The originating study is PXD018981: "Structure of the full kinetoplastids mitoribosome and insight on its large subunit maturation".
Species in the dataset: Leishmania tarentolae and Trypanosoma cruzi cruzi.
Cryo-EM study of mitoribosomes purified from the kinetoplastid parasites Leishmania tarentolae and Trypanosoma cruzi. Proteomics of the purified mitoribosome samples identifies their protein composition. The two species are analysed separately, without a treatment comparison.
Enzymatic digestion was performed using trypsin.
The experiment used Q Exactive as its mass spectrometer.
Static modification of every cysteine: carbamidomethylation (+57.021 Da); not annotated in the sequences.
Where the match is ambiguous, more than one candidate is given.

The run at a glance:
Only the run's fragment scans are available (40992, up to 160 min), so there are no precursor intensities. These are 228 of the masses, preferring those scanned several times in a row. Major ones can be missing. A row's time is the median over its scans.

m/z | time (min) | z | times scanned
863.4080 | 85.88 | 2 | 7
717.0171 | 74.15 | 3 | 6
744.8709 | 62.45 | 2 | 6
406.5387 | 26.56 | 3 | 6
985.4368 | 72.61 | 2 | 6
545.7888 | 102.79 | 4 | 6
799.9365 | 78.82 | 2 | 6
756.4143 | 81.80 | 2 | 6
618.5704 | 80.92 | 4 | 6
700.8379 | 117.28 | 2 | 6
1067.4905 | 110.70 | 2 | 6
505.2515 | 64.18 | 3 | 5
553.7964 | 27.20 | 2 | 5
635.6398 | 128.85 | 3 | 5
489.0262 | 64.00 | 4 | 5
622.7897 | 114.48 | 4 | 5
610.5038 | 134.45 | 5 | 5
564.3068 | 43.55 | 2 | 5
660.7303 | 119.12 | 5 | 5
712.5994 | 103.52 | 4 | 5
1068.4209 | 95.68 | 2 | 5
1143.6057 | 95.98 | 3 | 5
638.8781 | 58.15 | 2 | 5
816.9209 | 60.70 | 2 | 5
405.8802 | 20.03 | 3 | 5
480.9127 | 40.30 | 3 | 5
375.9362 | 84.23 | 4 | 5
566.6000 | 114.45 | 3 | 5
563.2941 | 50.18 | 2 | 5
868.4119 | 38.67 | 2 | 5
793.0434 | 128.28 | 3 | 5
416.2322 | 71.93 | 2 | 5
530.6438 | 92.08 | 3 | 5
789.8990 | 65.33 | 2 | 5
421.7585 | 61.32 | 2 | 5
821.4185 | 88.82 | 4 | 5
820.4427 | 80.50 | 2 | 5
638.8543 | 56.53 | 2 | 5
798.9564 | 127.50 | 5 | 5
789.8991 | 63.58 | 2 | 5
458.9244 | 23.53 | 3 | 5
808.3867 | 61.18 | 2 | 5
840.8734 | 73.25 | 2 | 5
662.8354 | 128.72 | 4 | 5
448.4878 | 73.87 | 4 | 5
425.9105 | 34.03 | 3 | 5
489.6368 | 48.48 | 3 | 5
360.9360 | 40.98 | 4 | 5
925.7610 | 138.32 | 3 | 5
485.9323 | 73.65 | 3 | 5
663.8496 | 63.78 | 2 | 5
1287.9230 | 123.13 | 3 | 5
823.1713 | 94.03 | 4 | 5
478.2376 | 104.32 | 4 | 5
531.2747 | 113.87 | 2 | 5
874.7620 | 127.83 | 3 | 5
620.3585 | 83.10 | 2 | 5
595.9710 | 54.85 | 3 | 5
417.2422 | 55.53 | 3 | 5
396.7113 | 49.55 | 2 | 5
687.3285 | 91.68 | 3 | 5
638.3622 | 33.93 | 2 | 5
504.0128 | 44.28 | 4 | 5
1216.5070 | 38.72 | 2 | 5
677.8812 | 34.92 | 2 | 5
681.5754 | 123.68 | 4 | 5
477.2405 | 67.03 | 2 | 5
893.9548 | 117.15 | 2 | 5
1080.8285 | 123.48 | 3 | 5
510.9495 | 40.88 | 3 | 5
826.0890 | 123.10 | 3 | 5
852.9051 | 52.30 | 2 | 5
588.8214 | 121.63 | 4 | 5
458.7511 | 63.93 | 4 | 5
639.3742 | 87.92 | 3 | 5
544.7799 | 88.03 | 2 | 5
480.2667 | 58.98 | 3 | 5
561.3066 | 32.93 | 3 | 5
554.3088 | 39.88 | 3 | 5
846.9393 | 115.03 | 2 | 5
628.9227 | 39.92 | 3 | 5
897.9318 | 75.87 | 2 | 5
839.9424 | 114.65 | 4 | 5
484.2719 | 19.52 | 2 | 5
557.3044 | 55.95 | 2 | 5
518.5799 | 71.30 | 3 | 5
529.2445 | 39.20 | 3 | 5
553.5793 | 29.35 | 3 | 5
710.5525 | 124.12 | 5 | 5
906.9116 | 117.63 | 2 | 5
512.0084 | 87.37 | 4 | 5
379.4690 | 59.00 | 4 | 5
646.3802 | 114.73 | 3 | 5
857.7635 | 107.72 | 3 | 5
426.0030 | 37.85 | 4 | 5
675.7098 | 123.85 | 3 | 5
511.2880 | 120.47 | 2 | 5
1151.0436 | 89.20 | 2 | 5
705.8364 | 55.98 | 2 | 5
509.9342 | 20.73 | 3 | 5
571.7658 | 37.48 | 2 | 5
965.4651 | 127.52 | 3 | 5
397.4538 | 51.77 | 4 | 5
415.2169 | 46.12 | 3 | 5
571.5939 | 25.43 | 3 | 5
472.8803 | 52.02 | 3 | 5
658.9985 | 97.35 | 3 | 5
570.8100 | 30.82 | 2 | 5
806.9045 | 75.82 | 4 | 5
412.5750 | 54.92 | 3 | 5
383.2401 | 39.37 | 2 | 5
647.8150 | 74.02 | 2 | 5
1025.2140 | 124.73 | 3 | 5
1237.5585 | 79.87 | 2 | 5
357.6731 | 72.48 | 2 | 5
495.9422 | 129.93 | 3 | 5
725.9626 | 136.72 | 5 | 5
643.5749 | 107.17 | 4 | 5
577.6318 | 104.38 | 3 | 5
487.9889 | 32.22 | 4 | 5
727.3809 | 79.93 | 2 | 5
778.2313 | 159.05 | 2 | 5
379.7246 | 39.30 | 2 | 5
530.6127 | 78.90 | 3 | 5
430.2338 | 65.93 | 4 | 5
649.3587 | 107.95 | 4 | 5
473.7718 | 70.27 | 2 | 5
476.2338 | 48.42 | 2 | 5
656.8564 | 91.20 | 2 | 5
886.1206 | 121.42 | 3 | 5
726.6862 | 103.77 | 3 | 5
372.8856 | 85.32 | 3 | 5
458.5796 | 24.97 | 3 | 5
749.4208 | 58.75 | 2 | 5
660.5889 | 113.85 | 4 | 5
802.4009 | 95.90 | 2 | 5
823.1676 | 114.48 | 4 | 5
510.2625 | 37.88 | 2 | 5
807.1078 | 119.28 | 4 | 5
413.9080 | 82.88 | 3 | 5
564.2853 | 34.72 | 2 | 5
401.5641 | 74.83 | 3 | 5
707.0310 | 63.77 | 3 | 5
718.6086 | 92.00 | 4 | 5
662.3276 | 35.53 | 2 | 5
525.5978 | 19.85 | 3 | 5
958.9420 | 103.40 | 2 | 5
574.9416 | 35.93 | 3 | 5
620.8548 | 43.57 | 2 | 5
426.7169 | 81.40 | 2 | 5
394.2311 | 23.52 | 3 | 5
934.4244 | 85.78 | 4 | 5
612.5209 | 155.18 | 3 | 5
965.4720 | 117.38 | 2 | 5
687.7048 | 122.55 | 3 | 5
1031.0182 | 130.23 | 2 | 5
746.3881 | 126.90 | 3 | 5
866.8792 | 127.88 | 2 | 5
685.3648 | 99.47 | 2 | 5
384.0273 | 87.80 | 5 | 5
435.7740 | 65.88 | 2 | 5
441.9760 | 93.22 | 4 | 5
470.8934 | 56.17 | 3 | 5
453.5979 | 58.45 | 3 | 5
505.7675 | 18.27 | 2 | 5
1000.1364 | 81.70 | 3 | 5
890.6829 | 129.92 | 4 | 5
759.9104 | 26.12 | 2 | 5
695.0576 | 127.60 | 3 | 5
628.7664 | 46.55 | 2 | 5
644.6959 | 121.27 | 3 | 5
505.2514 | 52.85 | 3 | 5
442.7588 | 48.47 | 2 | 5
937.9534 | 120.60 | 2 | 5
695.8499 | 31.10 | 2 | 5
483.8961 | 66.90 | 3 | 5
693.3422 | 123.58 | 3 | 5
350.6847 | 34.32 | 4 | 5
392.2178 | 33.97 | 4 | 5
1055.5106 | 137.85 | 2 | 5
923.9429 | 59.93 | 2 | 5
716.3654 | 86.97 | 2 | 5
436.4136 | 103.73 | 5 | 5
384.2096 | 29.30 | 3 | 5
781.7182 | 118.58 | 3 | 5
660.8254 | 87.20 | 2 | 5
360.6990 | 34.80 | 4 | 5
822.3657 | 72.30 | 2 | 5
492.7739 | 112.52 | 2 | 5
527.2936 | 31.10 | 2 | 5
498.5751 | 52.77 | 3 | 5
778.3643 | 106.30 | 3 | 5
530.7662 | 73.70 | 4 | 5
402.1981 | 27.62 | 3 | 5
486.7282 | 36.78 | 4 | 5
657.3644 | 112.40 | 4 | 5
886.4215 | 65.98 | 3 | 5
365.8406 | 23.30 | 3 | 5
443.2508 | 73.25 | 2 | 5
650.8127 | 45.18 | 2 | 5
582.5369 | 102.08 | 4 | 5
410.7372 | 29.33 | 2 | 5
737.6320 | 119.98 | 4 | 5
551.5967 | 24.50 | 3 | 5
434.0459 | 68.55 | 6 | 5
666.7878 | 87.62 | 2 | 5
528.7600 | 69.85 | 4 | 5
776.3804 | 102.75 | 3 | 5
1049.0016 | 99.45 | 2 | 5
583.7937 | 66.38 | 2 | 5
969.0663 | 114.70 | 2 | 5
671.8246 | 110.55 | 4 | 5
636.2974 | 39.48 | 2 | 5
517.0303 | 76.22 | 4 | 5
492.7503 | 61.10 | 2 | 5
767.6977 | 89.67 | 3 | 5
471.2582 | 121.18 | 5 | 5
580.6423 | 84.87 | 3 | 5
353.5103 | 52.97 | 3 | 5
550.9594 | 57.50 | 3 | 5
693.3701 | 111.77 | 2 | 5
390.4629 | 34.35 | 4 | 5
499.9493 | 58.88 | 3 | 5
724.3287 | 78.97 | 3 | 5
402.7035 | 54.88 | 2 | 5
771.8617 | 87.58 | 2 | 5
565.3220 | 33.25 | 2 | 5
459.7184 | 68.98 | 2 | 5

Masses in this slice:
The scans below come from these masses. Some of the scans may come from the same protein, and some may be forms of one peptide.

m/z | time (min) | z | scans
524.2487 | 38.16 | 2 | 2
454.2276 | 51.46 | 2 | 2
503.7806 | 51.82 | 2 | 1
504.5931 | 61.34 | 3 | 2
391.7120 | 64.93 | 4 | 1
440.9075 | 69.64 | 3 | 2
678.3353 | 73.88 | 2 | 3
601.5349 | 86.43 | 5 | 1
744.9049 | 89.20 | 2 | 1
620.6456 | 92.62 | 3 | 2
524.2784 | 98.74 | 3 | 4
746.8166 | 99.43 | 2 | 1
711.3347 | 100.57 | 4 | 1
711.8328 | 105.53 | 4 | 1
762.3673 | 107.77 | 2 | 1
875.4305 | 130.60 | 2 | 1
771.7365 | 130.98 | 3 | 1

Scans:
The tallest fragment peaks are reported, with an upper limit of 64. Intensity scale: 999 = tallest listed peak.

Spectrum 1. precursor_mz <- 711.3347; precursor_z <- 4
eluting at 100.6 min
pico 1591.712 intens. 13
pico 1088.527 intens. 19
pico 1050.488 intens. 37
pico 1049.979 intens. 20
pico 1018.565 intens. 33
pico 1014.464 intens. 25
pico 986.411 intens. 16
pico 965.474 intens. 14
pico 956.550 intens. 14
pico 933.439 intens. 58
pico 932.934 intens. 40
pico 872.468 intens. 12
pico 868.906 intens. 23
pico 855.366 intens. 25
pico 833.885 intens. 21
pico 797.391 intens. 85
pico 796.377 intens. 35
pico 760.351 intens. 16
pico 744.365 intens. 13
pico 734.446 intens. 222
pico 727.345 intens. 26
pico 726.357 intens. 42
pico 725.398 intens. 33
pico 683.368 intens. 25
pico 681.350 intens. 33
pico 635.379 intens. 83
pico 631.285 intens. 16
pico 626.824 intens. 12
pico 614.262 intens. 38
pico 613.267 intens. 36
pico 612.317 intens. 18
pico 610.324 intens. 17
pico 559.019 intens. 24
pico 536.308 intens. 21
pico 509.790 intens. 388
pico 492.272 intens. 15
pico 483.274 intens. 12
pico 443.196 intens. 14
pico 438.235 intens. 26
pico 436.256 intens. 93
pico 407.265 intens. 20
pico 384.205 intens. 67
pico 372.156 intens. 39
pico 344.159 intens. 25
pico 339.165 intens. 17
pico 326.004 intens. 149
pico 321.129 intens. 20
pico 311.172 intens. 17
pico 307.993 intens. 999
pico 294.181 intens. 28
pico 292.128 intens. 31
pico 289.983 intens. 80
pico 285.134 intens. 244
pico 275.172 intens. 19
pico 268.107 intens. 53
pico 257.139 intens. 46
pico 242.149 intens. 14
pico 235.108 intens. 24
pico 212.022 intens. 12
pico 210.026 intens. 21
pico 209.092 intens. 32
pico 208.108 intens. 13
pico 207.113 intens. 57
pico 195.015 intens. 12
Ions assigned:
- y2 +QK, 275.172
- y3 +Y, 438.235
- y5 +TA, 610.324
- y6 +A, 681.350
- y7 +D, 796.377
- y8 +H, 933.439
- y15 2+, 868.906
- y17 2+ +GA, 932.934
- y18 2+ +Y, 1014.464
- y19 2+ +A, 1049.979
- b6, 631.285
- b7 +I, 744.365
- b2-H2O, 208.108
- b2-NH3, 209.092
- b3-NH3, 372.156
- b4-NH3, 443.196
- b6-H2O, 613.267
- b6-NH3, 614.262
- b7-H2O, 726.357
- b7-NH3, 727.345
- b8-H2O, 797.391
- b11-H2O, 1088.527
- y19 2+ 13C, 1050.488
Candidate peptides:
- QPYANGIAYGAAFADRNEHDATAYQK - fairly confident, 90%

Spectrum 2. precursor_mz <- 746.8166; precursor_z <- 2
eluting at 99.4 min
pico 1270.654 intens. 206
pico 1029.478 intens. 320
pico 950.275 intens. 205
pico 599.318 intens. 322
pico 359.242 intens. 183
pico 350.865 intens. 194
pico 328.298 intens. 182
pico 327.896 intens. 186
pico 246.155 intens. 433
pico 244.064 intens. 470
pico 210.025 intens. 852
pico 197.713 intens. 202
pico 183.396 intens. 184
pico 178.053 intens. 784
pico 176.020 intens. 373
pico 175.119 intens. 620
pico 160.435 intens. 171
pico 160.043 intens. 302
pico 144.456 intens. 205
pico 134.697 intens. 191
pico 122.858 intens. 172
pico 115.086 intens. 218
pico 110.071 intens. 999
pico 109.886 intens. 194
Ions assigned: no ion series assigned
Candidate peptides: not identified

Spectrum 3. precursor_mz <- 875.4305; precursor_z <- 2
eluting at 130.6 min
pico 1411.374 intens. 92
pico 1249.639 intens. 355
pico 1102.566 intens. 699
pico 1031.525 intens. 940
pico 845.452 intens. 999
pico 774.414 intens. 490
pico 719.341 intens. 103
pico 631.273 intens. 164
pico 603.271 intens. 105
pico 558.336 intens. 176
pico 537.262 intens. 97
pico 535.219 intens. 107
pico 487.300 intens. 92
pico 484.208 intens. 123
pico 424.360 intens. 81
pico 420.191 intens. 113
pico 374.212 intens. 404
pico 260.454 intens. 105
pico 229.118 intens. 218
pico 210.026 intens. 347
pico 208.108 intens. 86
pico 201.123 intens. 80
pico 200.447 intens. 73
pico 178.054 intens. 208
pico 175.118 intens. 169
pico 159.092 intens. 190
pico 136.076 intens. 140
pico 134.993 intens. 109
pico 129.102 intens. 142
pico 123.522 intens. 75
Ions assigned:
- y1 +R, 175.118
- y3 +AQ, 374.212
- y4 +I, 487.300
- y5 +A, 558.336
- y7 +SE, 774.414
- y8 +A, 845.452
- y9 +W, 1031.525
- y10 +A, 1102.566
- y11 +F, 1249.639
- b2 +LD, 229.118
- b7, 719.341
- b5-NH3, 484.208
- b6-NH3, 631.273
- a2, 201.123
- TGNF internal, 420.191
- imm W, 159.092
Candidate peptides:
- LDTGNFAWASEAIAQR - confident, 99%

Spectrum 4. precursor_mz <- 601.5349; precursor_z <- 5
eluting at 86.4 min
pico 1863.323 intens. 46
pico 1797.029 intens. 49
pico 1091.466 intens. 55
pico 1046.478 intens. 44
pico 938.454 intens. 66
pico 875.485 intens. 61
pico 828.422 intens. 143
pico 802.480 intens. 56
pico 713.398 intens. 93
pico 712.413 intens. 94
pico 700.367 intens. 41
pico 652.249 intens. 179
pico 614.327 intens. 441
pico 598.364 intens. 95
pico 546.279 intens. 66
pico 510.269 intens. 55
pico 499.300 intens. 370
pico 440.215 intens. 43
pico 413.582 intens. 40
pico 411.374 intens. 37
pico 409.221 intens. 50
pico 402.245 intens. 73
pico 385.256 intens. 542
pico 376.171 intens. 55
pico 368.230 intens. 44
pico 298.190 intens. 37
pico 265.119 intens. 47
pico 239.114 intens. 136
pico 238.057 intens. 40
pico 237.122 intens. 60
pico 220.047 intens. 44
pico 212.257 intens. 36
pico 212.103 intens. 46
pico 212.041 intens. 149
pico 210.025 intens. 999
Ions assigned:
- y3 +PIR, 385.256
- y4 +N, 499.300
- y5 +V, 598.364
- y6 +N, 712.413
- y7 +Y, 875.485
- b4, 409.221
- b5 +H, 546.279
- y3-NH3, 368.230
- THH internal, 376.171
- PPQTLY internal, 700.367
Candidate peptides:
- AVTHHPVVQRPVRDPPQTLYNVNPIR - fairly confident, 90%
Likely also present: HFDHDPNLDVPDLNR (3+, m/z 601.95): y3 402.245, y5 614.327, b5 652.249, y6 713.398, y7 828.422

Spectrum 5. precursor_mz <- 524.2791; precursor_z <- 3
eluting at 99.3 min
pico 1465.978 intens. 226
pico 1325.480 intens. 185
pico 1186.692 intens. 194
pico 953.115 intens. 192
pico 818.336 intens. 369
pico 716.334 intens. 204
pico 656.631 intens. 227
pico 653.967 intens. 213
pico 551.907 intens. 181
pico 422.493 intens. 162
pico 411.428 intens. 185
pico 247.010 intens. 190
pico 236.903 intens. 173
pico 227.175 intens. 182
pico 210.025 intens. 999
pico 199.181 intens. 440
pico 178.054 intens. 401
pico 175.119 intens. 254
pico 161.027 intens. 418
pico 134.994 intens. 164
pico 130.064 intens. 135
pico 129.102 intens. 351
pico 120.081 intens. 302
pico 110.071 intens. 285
Ions assigned: no ion series assigned
Candidate peptides: no reliable match

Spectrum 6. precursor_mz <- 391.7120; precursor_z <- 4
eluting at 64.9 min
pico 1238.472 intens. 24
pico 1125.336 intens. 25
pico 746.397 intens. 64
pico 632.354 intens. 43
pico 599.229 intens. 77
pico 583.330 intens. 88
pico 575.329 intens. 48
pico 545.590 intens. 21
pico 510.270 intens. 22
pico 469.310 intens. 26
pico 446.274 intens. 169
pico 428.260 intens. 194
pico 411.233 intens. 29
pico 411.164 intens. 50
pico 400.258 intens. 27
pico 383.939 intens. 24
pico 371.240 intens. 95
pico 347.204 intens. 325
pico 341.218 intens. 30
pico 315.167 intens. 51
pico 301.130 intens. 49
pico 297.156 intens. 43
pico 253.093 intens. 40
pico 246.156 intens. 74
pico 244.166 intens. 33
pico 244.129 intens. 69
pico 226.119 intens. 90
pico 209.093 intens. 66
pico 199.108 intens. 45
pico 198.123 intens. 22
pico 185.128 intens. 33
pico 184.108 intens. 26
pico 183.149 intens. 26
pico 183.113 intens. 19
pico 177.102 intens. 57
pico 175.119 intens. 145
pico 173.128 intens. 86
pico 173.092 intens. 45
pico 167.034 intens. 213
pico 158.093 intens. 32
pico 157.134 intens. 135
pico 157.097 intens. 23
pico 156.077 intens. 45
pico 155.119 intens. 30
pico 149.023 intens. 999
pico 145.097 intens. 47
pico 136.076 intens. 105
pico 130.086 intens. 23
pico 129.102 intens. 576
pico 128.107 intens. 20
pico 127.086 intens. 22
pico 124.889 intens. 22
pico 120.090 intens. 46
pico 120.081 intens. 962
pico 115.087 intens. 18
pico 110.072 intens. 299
Ions assigned:
- y1 +R, 175.119
- y2 +A, 246.156
- y3 +T, 347.204
- y4 +V, 446.274
- y5 +H, 583.330
- y6 +Y, 746.397
- b2 +DK, 244.129
- b3 +A, 315.167
- y1-NH3, 158.093
- y4-H2O, 428.260
- b2-H2O, 226.119
- b3-H2O, 297.156
- TA-CO internal, 145.097
- AL-CO internal, 157.134
- TA internal, 173.092
- AL internal, 185.128
- YH internal, 301.130
- imm H, 110.072
- imm F, 120.081
- imm Y, 136.076
Candidate peptides:
- DKALFDKYHVTAR - confident, 99%

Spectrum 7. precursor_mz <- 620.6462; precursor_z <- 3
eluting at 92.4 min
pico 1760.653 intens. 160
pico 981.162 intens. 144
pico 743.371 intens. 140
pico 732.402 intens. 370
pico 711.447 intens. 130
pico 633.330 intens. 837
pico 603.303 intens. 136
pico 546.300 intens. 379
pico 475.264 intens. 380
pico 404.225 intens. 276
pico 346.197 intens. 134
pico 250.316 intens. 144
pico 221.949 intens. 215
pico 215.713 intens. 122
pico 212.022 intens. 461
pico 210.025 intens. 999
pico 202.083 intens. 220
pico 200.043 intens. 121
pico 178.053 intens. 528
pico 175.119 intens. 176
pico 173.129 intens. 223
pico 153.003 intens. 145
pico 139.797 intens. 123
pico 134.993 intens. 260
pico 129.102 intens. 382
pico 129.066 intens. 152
Ions assigned:
- y1 +R, 175.119
- y4 +ASA, 404.225
- y5 +A, 475.264
- y6 +A, 546.300
- y7 +S, 633.330
- y8 +V, 732.402
- b6, 743.371
Candidate peptides:
- ELTHYVEQGAVSAAASAR - fairly confident, 90%

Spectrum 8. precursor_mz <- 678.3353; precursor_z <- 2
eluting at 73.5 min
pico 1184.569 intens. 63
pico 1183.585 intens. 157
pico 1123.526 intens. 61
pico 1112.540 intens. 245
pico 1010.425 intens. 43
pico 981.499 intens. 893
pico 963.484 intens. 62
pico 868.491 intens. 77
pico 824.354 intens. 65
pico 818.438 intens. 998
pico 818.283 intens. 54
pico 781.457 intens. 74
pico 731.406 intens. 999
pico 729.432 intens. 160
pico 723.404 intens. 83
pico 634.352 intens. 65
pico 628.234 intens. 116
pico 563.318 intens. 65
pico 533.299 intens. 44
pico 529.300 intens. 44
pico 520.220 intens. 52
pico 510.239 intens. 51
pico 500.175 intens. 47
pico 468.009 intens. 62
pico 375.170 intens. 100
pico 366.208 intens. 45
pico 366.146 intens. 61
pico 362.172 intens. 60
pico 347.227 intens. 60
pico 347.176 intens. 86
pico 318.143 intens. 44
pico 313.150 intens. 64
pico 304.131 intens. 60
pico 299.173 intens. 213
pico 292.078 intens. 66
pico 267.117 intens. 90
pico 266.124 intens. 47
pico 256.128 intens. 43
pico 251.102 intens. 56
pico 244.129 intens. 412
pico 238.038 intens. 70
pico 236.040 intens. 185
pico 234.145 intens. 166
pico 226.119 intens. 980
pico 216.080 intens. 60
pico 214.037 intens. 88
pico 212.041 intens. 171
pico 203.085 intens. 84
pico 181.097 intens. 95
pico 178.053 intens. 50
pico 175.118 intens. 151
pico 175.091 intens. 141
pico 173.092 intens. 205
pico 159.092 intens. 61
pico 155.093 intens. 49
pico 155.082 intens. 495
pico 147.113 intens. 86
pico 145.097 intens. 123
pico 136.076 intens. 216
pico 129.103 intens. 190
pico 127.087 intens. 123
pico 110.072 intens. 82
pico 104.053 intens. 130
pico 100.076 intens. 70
Ions assigned:
- y1 +R, 175.118
- y5, 563.318
- y6 +A, 634.352
- y7 +P, 731.406
- y7 2+, 366.208
- y8 +S, 818.438
- y9 +Y, 981.499
- y10 +M, 1112.540
- y11 +A, 1183.585
- b2 +AT, 173.092
- b3 +A, 244.129
- b4 +M, 375.170
- y9-H2O, 963.484
- b2-H2O, 155.082
- b3-H2O, 226.119
- b5-H2O, 520.220
- a2, 145.097
- a4, 347.176
- AM-CO internal, 175.091
- AM internal, 203.085
- YS internal, 251.102
- SPA internal, 256.128
- TAM internal, 304.131
- AMY internal, 366.146
- imm M, 104.053
- imm Y, 136.076
Candidate peptides:
- ATAMYSPASTSLR - confident, 99%
Likely also present: CMAHQPVWLSK (2+, m/z 678.83): y1 147.113, y2 234.145, b2 292.078, y3 347.227, b4 500.175, b5 628.234, y6 729.432, b7 824.354, b9 1123.526

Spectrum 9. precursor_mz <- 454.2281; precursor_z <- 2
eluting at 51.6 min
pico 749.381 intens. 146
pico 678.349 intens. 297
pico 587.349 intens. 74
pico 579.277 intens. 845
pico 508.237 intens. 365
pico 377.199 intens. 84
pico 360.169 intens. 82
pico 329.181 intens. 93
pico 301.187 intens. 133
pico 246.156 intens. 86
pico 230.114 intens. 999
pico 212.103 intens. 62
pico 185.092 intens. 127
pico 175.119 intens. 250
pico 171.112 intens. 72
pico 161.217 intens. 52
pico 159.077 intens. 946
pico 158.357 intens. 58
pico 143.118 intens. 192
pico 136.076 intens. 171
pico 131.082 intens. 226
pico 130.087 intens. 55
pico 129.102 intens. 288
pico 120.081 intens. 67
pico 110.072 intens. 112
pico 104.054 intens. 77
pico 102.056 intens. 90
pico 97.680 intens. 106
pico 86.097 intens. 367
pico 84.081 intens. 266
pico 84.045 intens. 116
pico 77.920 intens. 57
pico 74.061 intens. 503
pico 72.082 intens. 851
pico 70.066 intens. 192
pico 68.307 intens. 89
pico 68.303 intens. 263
Ions assigned:
- y1 +R, 175.119
- y2 +A, 246.156
- y3 +M, 377.199
- y4 +M, 508.237
- y5 +A, 579.277
- y6 +V, 678.349
- y7 +A, 749.381
- b2 +TG, 159.077
- b3 +A, 230.114
- b4 +V, 329.181
- y3-NH3, 360.169
- b3-H2O, 212.103
- a1, 74.061
- a2, 131.082
- a4, 301.187
- AV-CO internal, 143.118
- AV internal, 171.112
- imm V, 72.082
- imm M, 104.054
Candidate peptides:
- TGAVAMMAR - confident, 99%

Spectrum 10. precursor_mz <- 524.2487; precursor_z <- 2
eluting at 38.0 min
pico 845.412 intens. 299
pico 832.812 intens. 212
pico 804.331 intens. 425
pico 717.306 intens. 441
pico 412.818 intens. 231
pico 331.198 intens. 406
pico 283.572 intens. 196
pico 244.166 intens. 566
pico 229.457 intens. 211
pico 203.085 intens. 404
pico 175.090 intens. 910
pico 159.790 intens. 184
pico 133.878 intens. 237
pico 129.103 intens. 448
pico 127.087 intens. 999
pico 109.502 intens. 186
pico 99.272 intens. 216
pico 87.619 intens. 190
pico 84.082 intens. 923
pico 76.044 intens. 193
Ions assigned:
- y2 +PK, 244.166
- y3 +S, 331.198
- b7, 717.306
- b8 +S, 804.331
- y1-H2O, 129.103
- imm K-NH3, 84.082
Candidate peptides:
- CTGNGVQSPK - tentative, 60%

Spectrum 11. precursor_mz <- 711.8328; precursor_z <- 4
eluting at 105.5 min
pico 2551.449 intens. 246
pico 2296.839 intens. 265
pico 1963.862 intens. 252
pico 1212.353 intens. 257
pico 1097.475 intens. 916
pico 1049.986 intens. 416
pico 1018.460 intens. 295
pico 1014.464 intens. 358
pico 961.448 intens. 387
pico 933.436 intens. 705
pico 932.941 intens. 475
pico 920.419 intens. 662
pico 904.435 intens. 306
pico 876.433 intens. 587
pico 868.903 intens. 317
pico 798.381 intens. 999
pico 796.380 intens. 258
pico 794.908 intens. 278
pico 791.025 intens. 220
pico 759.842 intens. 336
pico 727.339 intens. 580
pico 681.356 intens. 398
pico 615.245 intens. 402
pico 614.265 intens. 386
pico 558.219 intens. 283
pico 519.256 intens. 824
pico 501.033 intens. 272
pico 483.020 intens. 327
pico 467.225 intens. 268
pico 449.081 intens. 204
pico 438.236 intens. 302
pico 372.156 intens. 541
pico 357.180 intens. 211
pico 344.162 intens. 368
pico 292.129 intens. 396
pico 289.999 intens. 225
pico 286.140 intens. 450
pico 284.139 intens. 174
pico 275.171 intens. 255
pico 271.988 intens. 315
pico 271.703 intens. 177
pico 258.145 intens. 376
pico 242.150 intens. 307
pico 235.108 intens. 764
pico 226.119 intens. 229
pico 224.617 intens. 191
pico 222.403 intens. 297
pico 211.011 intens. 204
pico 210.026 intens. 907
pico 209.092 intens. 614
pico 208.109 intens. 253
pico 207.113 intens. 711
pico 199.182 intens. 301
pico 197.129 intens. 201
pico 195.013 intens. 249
Ions assigned:
- y2 +QK, 275.171
- y3 +Y, 438.236
- y6 +ATA, 681.356
- y7 +D, 796.380
- y8 +H, 933.436
- y8 2+, 467.225
- y13 2+, 759.842
- y15 2+ +AF, 868.903
- y16 2+ +A, 904.435
- y17 2+ +G, 932.941
- y18 2+ +Y, 1014.464
- y19 2+ +A, 1049.986
- b2 +QP, 226.119
- y2-NH3, 258.145
- b2-H2O, 208.109
- b2-NH3, 209.092
- b3-NH3, 372.156
- b5-NH3, 558.219
- b6-H2O, 614.265
- b6-NH3, 615.245
- b7-H2O, 727.339
- b8-H2O, 798.381
- b9-H2O, 961.448
- b10-H2O, 1018.460
- YA-CO internal, 207.113
- YA internal, 235.108
- GIA internal, 242.150
- N(+0.98)GI internal, 286.140
- YQ internal, 292.129
- AN(+0.98)GI internal, 357.180
Candidate peptides:
- QPYAN(+0.98)GIAYGAAFADRNEHDATAYQK selected as M+1 - fairly confident, 90%

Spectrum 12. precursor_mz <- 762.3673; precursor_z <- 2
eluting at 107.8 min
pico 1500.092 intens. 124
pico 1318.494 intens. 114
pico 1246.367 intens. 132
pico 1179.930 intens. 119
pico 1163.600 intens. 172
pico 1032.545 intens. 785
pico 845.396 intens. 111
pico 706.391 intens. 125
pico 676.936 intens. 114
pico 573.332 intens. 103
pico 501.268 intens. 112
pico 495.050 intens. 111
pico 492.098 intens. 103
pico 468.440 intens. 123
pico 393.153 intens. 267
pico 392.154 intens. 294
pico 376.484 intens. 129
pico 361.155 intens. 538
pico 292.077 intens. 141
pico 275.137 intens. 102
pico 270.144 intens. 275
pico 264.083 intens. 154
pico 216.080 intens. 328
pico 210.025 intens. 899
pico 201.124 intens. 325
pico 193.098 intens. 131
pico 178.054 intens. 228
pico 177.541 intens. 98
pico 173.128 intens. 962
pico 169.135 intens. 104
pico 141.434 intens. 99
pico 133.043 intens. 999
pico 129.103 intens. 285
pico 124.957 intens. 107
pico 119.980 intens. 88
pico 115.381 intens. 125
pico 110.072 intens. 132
Ions assigned:
- y10, 1032.545
- y11 +M, 1163.600
- b2 +TV, 201.124
- b3 +C, 361.155
- y1-H2O, 129.103
- a2, 173.128
- imm C(cam), 133.043
Candidate peptides:
- TVCMPVELTMAGSK - tentative, 60%

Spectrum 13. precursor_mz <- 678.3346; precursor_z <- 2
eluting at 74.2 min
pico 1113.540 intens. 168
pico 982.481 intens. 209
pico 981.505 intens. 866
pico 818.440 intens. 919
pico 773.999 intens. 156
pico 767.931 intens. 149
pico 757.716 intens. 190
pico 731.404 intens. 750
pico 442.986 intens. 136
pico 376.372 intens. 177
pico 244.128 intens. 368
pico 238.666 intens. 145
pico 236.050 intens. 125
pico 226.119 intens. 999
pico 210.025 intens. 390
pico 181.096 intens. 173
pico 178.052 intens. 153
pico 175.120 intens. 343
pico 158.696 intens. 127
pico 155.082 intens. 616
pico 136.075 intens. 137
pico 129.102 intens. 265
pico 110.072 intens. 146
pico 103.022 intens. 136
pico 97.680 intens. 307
The same precursor as scan 8. Recurring here: that scan's b3, y1, y7, y8 and y9.
Ions assigned:
- y1 +R, 175.120
- y7, 731.404
- y8 +S, 818.440
- y9 +Y, 981.505
- b3 +ATA, 244.128
- b2-H2O, 155.082
- b3-H2O, 226.119
- imm Y, 136.075
Candidate peptides:
- ATAMYSPASTSLR - fairly confident, 90%

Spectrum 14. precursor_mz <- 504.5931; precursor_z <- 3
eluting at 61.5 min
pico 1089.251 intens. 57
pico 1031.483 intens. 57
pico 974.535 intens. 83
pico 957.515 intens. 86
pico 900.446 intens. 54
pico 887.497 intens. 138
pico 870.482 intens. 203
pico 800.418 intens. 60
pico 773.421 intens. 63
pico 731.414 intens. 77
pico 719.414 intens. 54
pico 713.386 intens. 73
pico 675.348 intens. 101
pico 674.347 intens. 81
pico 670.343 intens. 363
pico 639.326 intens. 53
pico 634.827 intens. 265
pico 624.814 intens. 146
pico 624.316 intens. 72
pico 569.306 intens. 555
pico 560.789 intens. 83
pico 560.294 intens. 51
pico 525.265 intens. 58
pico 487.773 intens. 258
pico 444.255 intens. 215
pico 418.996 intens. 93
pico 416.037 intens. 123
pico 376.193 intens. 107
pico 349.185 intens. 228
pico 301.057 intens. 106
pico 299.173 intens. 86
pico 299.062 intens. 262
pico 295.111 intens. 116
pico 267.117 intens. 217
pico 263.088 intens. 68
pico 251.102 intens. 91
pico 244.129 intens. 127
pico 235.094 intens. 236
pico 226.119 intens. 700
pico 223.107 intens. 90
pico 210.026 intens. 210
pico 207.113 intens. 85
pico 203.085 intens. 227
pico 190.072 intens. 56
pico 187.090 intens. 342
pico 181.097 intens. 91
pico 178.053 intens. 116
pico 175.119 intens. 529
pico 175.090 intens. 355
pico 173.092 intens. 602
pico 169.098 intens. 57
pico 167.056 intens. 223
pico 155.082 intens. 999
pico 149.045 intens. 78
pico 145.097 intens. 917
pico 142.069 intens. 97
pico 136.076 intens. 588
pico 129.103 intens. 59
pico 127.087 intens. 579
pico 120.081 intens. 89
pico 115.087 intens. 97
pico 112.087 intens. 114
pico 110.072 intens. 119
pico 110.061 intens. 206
Relative to scan 8, the neutral mass is about 156.10 Da heavier. Shared peaks include that scan's b2, b3 and y1. Moved by the same mass, divided by the ion's charge: scan 8's y5 to 719.414 (y6 here), y7 to 887.497 (y8 here), y7 2+ to 444.255 (y8 2+ here), y8 to 974.535 (y9 here).
Ions assigned:
- y1 +R, 175.119
- y6, 719.414
- y8 +PA, 887.497
- y8 2+, 444.255
- y9 +S, 974.535
- y9 2+, 487.773
- y10 2+ +Y, 569.306
- y11 2+ +M, 634.827
- y12 2+ +A, 670.343
- b2 +AT, 173.092
- b3 +A, 244.129
- y7-NH3, 773.421
- y8-NH3, 870.482
- y9-NH3, 957.515
- y10-H2O 2+, 560.294
- y10-NH3 2+, 560.789
- b2-H2O, 155.082
- b3-H2O, 226.119
- a2, 145.097
- PA internal, 169.098
- AM-CO internal, 175.090
- AM internal, 203.085
- YS-CO internal, 223.107
- YS internal, 251.102
- MY-CO internal, 267.117
- MY internal, 295.111
- imm R-NH3, 112.087
- imm Y, 136.076
Candidate peptides:
- ATAMYSPASTSLRR - confident, 99%

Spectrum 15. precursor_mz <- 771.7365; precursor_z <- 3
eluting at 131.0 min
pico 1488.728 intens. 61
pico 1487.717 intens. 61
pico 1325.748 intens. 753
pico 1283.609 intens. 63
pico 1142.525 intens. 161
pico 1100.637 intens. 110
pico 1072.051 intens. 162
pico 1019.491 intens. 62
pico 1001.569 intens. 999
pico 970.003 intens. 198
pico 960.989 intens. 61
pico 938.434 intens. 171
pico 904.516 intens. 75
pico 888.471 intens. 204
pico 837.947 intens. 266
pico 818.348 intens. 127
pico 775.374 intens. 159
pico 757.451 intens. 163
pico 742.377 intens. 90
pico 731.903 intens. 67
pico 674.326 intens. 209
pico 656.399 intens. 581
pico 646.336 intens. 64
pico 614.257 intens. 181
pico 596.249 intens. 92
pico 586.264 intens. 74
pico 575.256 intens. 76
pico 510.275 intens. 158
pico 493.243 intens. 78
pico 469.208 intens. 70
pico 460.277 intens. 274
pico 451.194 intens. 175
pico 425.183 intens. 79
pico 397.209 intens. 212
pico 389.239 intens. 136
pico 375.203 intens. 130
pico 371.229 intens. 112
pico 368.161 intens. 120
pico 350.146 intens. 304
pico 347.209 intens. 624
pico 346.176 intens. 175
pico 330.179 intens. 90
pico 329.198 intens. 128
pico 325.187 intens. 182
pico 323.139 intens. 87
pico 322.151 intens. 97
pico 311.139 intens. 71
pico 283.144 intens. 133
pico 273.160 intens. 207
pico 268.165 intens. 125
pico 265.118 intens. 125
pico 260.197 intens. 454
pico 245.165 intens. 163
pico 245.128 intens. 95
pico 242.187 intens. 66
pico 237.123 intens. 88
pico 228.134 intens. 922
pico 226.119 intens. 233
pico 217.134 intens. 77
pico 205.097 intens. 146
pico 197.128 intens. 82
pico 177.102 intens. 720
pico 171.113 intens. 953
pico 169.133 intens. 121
Ions assigned:
- y2 +LK, 260.197
- y3 +E, 389.239
- y4 +A, 460.277
- y6 +PV, 656.399
- y7 +T, 757.451
- y8 +F, 904.516
- y9 +P, 1001.569
- y10 +V, 1100.637
- y12 +PQ, 1325.748
- y13 2+ +H, 731.903
- y15 2+ +PD, 837.947
- y16 2+ +T, 888.471
- y17 2+ +Y, 970.003
- y19 2+ +GF, 1072.051
- b2 +GL, 171.113
- b3 +G, 228.134
- b4 +F, 375.203
- y2-H2O, 242.187
- y3-H2O, 371.229
- y17-H2O 2+, 960.989
- a4, 347.209
- VP-CO internal, 169.133
- GF-CO internal, 177.102
- VP internal, 197.128
- GF internal, 205.097
- PF-CO internal, 217.134
- PQ internal, 226.119
- YT-CO internal, 237.123
- PF internal, 245.128
- YT internal, 265.118
- PVA internal, 268.165
- FY-CO internal, 283.144
- FY internal, 311.139
- PQV internal, 325.187
- PFT internal, 346.176
- PDH internal, 350.146
- GFY internal, 368.161
- PVAE internal, 397.209
- TPDH internal, 451.194
- GFYT internal, 469.208
- PDHPQ internal, 575.256
- PDHPQV internal, 674.326
Candidate peptides:
- GLGFYTPDHPQVPFTPVAELK - confident, 99%

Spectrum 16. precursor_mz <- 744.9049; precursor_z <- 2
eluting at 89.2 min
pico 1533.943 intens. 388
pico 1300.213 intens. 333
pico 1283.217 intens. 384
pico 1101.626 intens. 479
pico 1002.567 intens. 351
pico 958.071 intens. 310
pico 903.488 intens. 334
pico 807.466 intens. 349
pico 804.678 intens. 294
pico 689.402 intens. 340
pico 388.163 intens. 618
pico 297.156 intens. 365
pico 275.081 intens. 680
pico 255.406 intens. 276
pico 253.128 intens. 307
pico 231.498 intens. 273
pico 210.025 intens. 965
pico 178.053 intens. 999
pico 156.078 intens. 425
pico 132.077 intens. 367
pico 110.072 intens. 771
Ions assigned:
- y6, 689.402
- y8 +VD, 903.488
- y9 +V, 1002.567
- y10 +V, 1101.626
- b2 +NC, 275.081
- b3 +I, 388.163
Candidate peptides:
- NCIVVVDAAPFKR - fairly confident, 90%

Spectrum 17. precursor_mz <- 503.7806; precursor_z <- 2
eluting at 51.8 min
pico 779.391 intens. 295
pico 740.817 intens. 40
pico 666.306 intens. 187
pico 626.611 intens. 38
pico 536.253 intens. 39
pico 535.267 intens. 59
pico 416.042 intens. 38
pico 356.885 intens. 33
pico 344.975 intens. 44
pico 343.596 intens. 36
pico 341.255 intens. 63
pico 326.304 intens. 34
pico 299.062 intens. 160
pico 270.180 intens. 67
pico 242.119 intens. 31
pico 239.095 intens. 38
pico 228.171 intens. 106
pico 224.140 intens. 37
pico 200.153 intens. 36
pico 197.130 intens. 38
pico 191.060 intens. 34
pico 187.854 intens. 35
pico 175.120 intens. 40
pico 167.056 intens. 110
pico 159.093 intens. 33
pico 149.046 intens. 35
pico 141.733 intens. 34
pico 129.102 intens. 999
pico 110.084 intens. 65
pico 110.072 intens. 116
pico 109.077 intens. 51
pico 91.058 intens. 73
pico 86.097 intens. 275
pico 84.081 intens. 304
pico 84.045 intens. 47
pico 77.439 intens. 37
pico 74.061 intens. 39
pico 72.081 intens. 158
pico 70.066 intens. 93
Ions assigned:
- y1 +R, 175.120
- y5, 535.267
- y6 +M, 666.306
- y7 +L, 779.391
- b2 +VK, 228.171
- b3 +L, 341.255
- imm V, 72.081
- imm T, 74.061
- imm K-NH3, 84.081
- imm L/I, 86.097
Candidate peptides:
- VKLMGTMAR - confident, 99%

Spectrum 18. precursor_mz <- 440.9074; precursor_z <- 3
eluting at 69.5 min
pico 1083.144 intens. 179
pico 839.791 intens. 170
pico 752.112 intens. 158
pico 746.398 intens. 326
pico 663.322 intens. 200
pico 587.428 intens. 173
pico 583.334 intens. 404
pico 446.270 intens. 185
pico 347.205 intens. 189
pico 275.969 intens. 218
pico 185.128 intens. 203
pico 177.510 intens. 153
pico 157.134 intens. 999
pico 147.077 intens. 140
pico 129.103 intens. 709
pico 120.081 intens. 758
Compared with scan 6, the neutral mass is about 243.12 Da lighter. Shared peaks include scan 6's y3, y4, y5 and y6.
Ions assigned:
- y3 +TAR, 347.205
- y4 +V, 446.270
- y5 +H, 583.334
- y6 +Y, 746.398
- b2 +AL, 185.128
- a2, 157.134
- imm F, 120.081
Candidate peptides:
- ALFDKYHVTAR - confident, 99%

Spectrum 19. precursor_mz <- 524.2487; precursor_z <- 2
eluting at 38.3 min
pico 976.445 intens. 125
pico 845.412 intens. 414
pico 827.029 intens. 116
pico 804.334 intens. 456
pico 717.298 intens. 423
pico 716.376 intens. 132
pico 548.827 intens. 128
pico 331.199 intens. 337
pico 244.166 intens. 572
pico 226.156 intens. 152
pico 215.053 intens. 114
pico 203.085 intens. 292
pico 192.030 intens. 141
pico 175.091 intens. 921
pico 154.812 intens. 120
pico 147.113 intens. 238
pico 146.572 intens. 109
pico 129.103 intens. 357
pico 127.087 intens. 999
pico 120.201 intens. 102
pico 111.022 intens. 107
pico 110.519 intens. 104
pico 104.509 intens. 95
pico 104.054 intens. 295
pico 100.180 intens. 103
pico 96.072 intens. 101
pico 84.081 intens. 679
Ions assigned:
- y1 +K, 147.113
- y2 +P, 244.166
- y3 +S, 331.199
- b7, 717.298
- b8 +S, 804.334
- y1-H2O, 129.103
- y2-H2O, 226.156
- imm K-NH3, 84.081
Candidate peptides:
- CTGNGVQSPK - fairly confident, 90%

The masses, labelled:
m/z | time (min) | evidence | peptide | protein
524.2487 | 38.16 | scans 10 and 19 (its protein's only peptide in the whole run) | CTGNGVQSPK | Uncharacterized protein (Q4E031) (rests on one peptide)
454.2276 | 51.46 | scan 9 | TGAVAMMAR | Uncharacterized protein (A0A640KTJ0)
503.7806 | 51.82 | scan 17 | VKLMGTMAR | Unspecified product (A0A640KNS9)
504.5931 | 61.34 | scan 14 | ATAMYSPASTSLRR | Unspecified product (A0A640KNS9)
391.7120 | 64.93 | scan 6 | DKALFDKYHVTAR | Uncharacterized protein (A0A640KKI3)
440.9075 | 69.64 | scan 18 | ALFDKYHVTAR | Uncharacterized protein (A0A640KKI3)
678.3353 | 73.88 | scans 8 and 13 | ATAMYSPASTSLR | Unspecified product (A0A640KNS9)
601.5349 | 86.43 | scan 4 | AVTHHPVVQRPVRDPPQTLYNVNPIR | Uncharacterized protein (A0A640KKI3)
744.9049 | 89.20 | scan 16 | NCIVVVDAAPFKR | 40S ribosomal protein S8 (A0A640KH70)
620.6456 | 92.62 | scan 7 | ELTHYVEQGAVSAAASAR | Uncharacterized protein (A0A640KTJ0)
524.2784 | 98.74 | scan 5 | unknown | -
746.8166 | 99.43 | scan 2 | unknown | -
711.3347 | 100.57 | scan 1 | QPYANGIAYGAAFADRNEHDATAYQK | Unspecified product (A0A640KNS9)
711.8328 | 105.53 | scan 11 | QPYAN(+0.98)GIAYGAAFADRNEHDATAYQK selected as M+1 | Unspecified product (A0A640KNS9)
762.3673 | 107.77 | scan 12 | TVCMPVELTMAGSK (uncertain) | Uncharacterized protein (A0A640KTJ0), if the peptide is right
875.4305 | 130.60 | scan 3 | LDTGNFAWASEAIAQR | 40S ribosomal protein S8 (A0A640KH70)
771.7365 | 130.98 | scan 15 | GLGFYTPDHPQVPFTPVAELK | Uncharacterized protein (A0A640KKI3)

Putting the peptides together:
- Scans 1, 8, 11, 13, 14 and 17: 4 peptides of Unspecified product (LtaPh_3101100, A0A640KNS9). These scans cover residues 14-53 and 68-76 of its 83 residues.
- Scans 3 and 16: 2 peptides of 40S ribosomal protein S8 (LtaPh_2422421, A0A640KH70). These scans cover residues 60-75 and 99-111 of its 222 residues.
- Scans 4, 6, 15 and 18: 4 peptides of Uncharacterized protein (LtaPh_2710600, A0A640KKI3). These scans cover residues 902-927, 935-947 and 964-984 of its 996 residues.
- Scans 7 and 9: 2 peptides of Uncharacterized protein (LtaPh_3437000, A0A640KTJ0). These scans cover residues 6-14 and 153-170 of its 296 residues. Scan 12 may belong here too.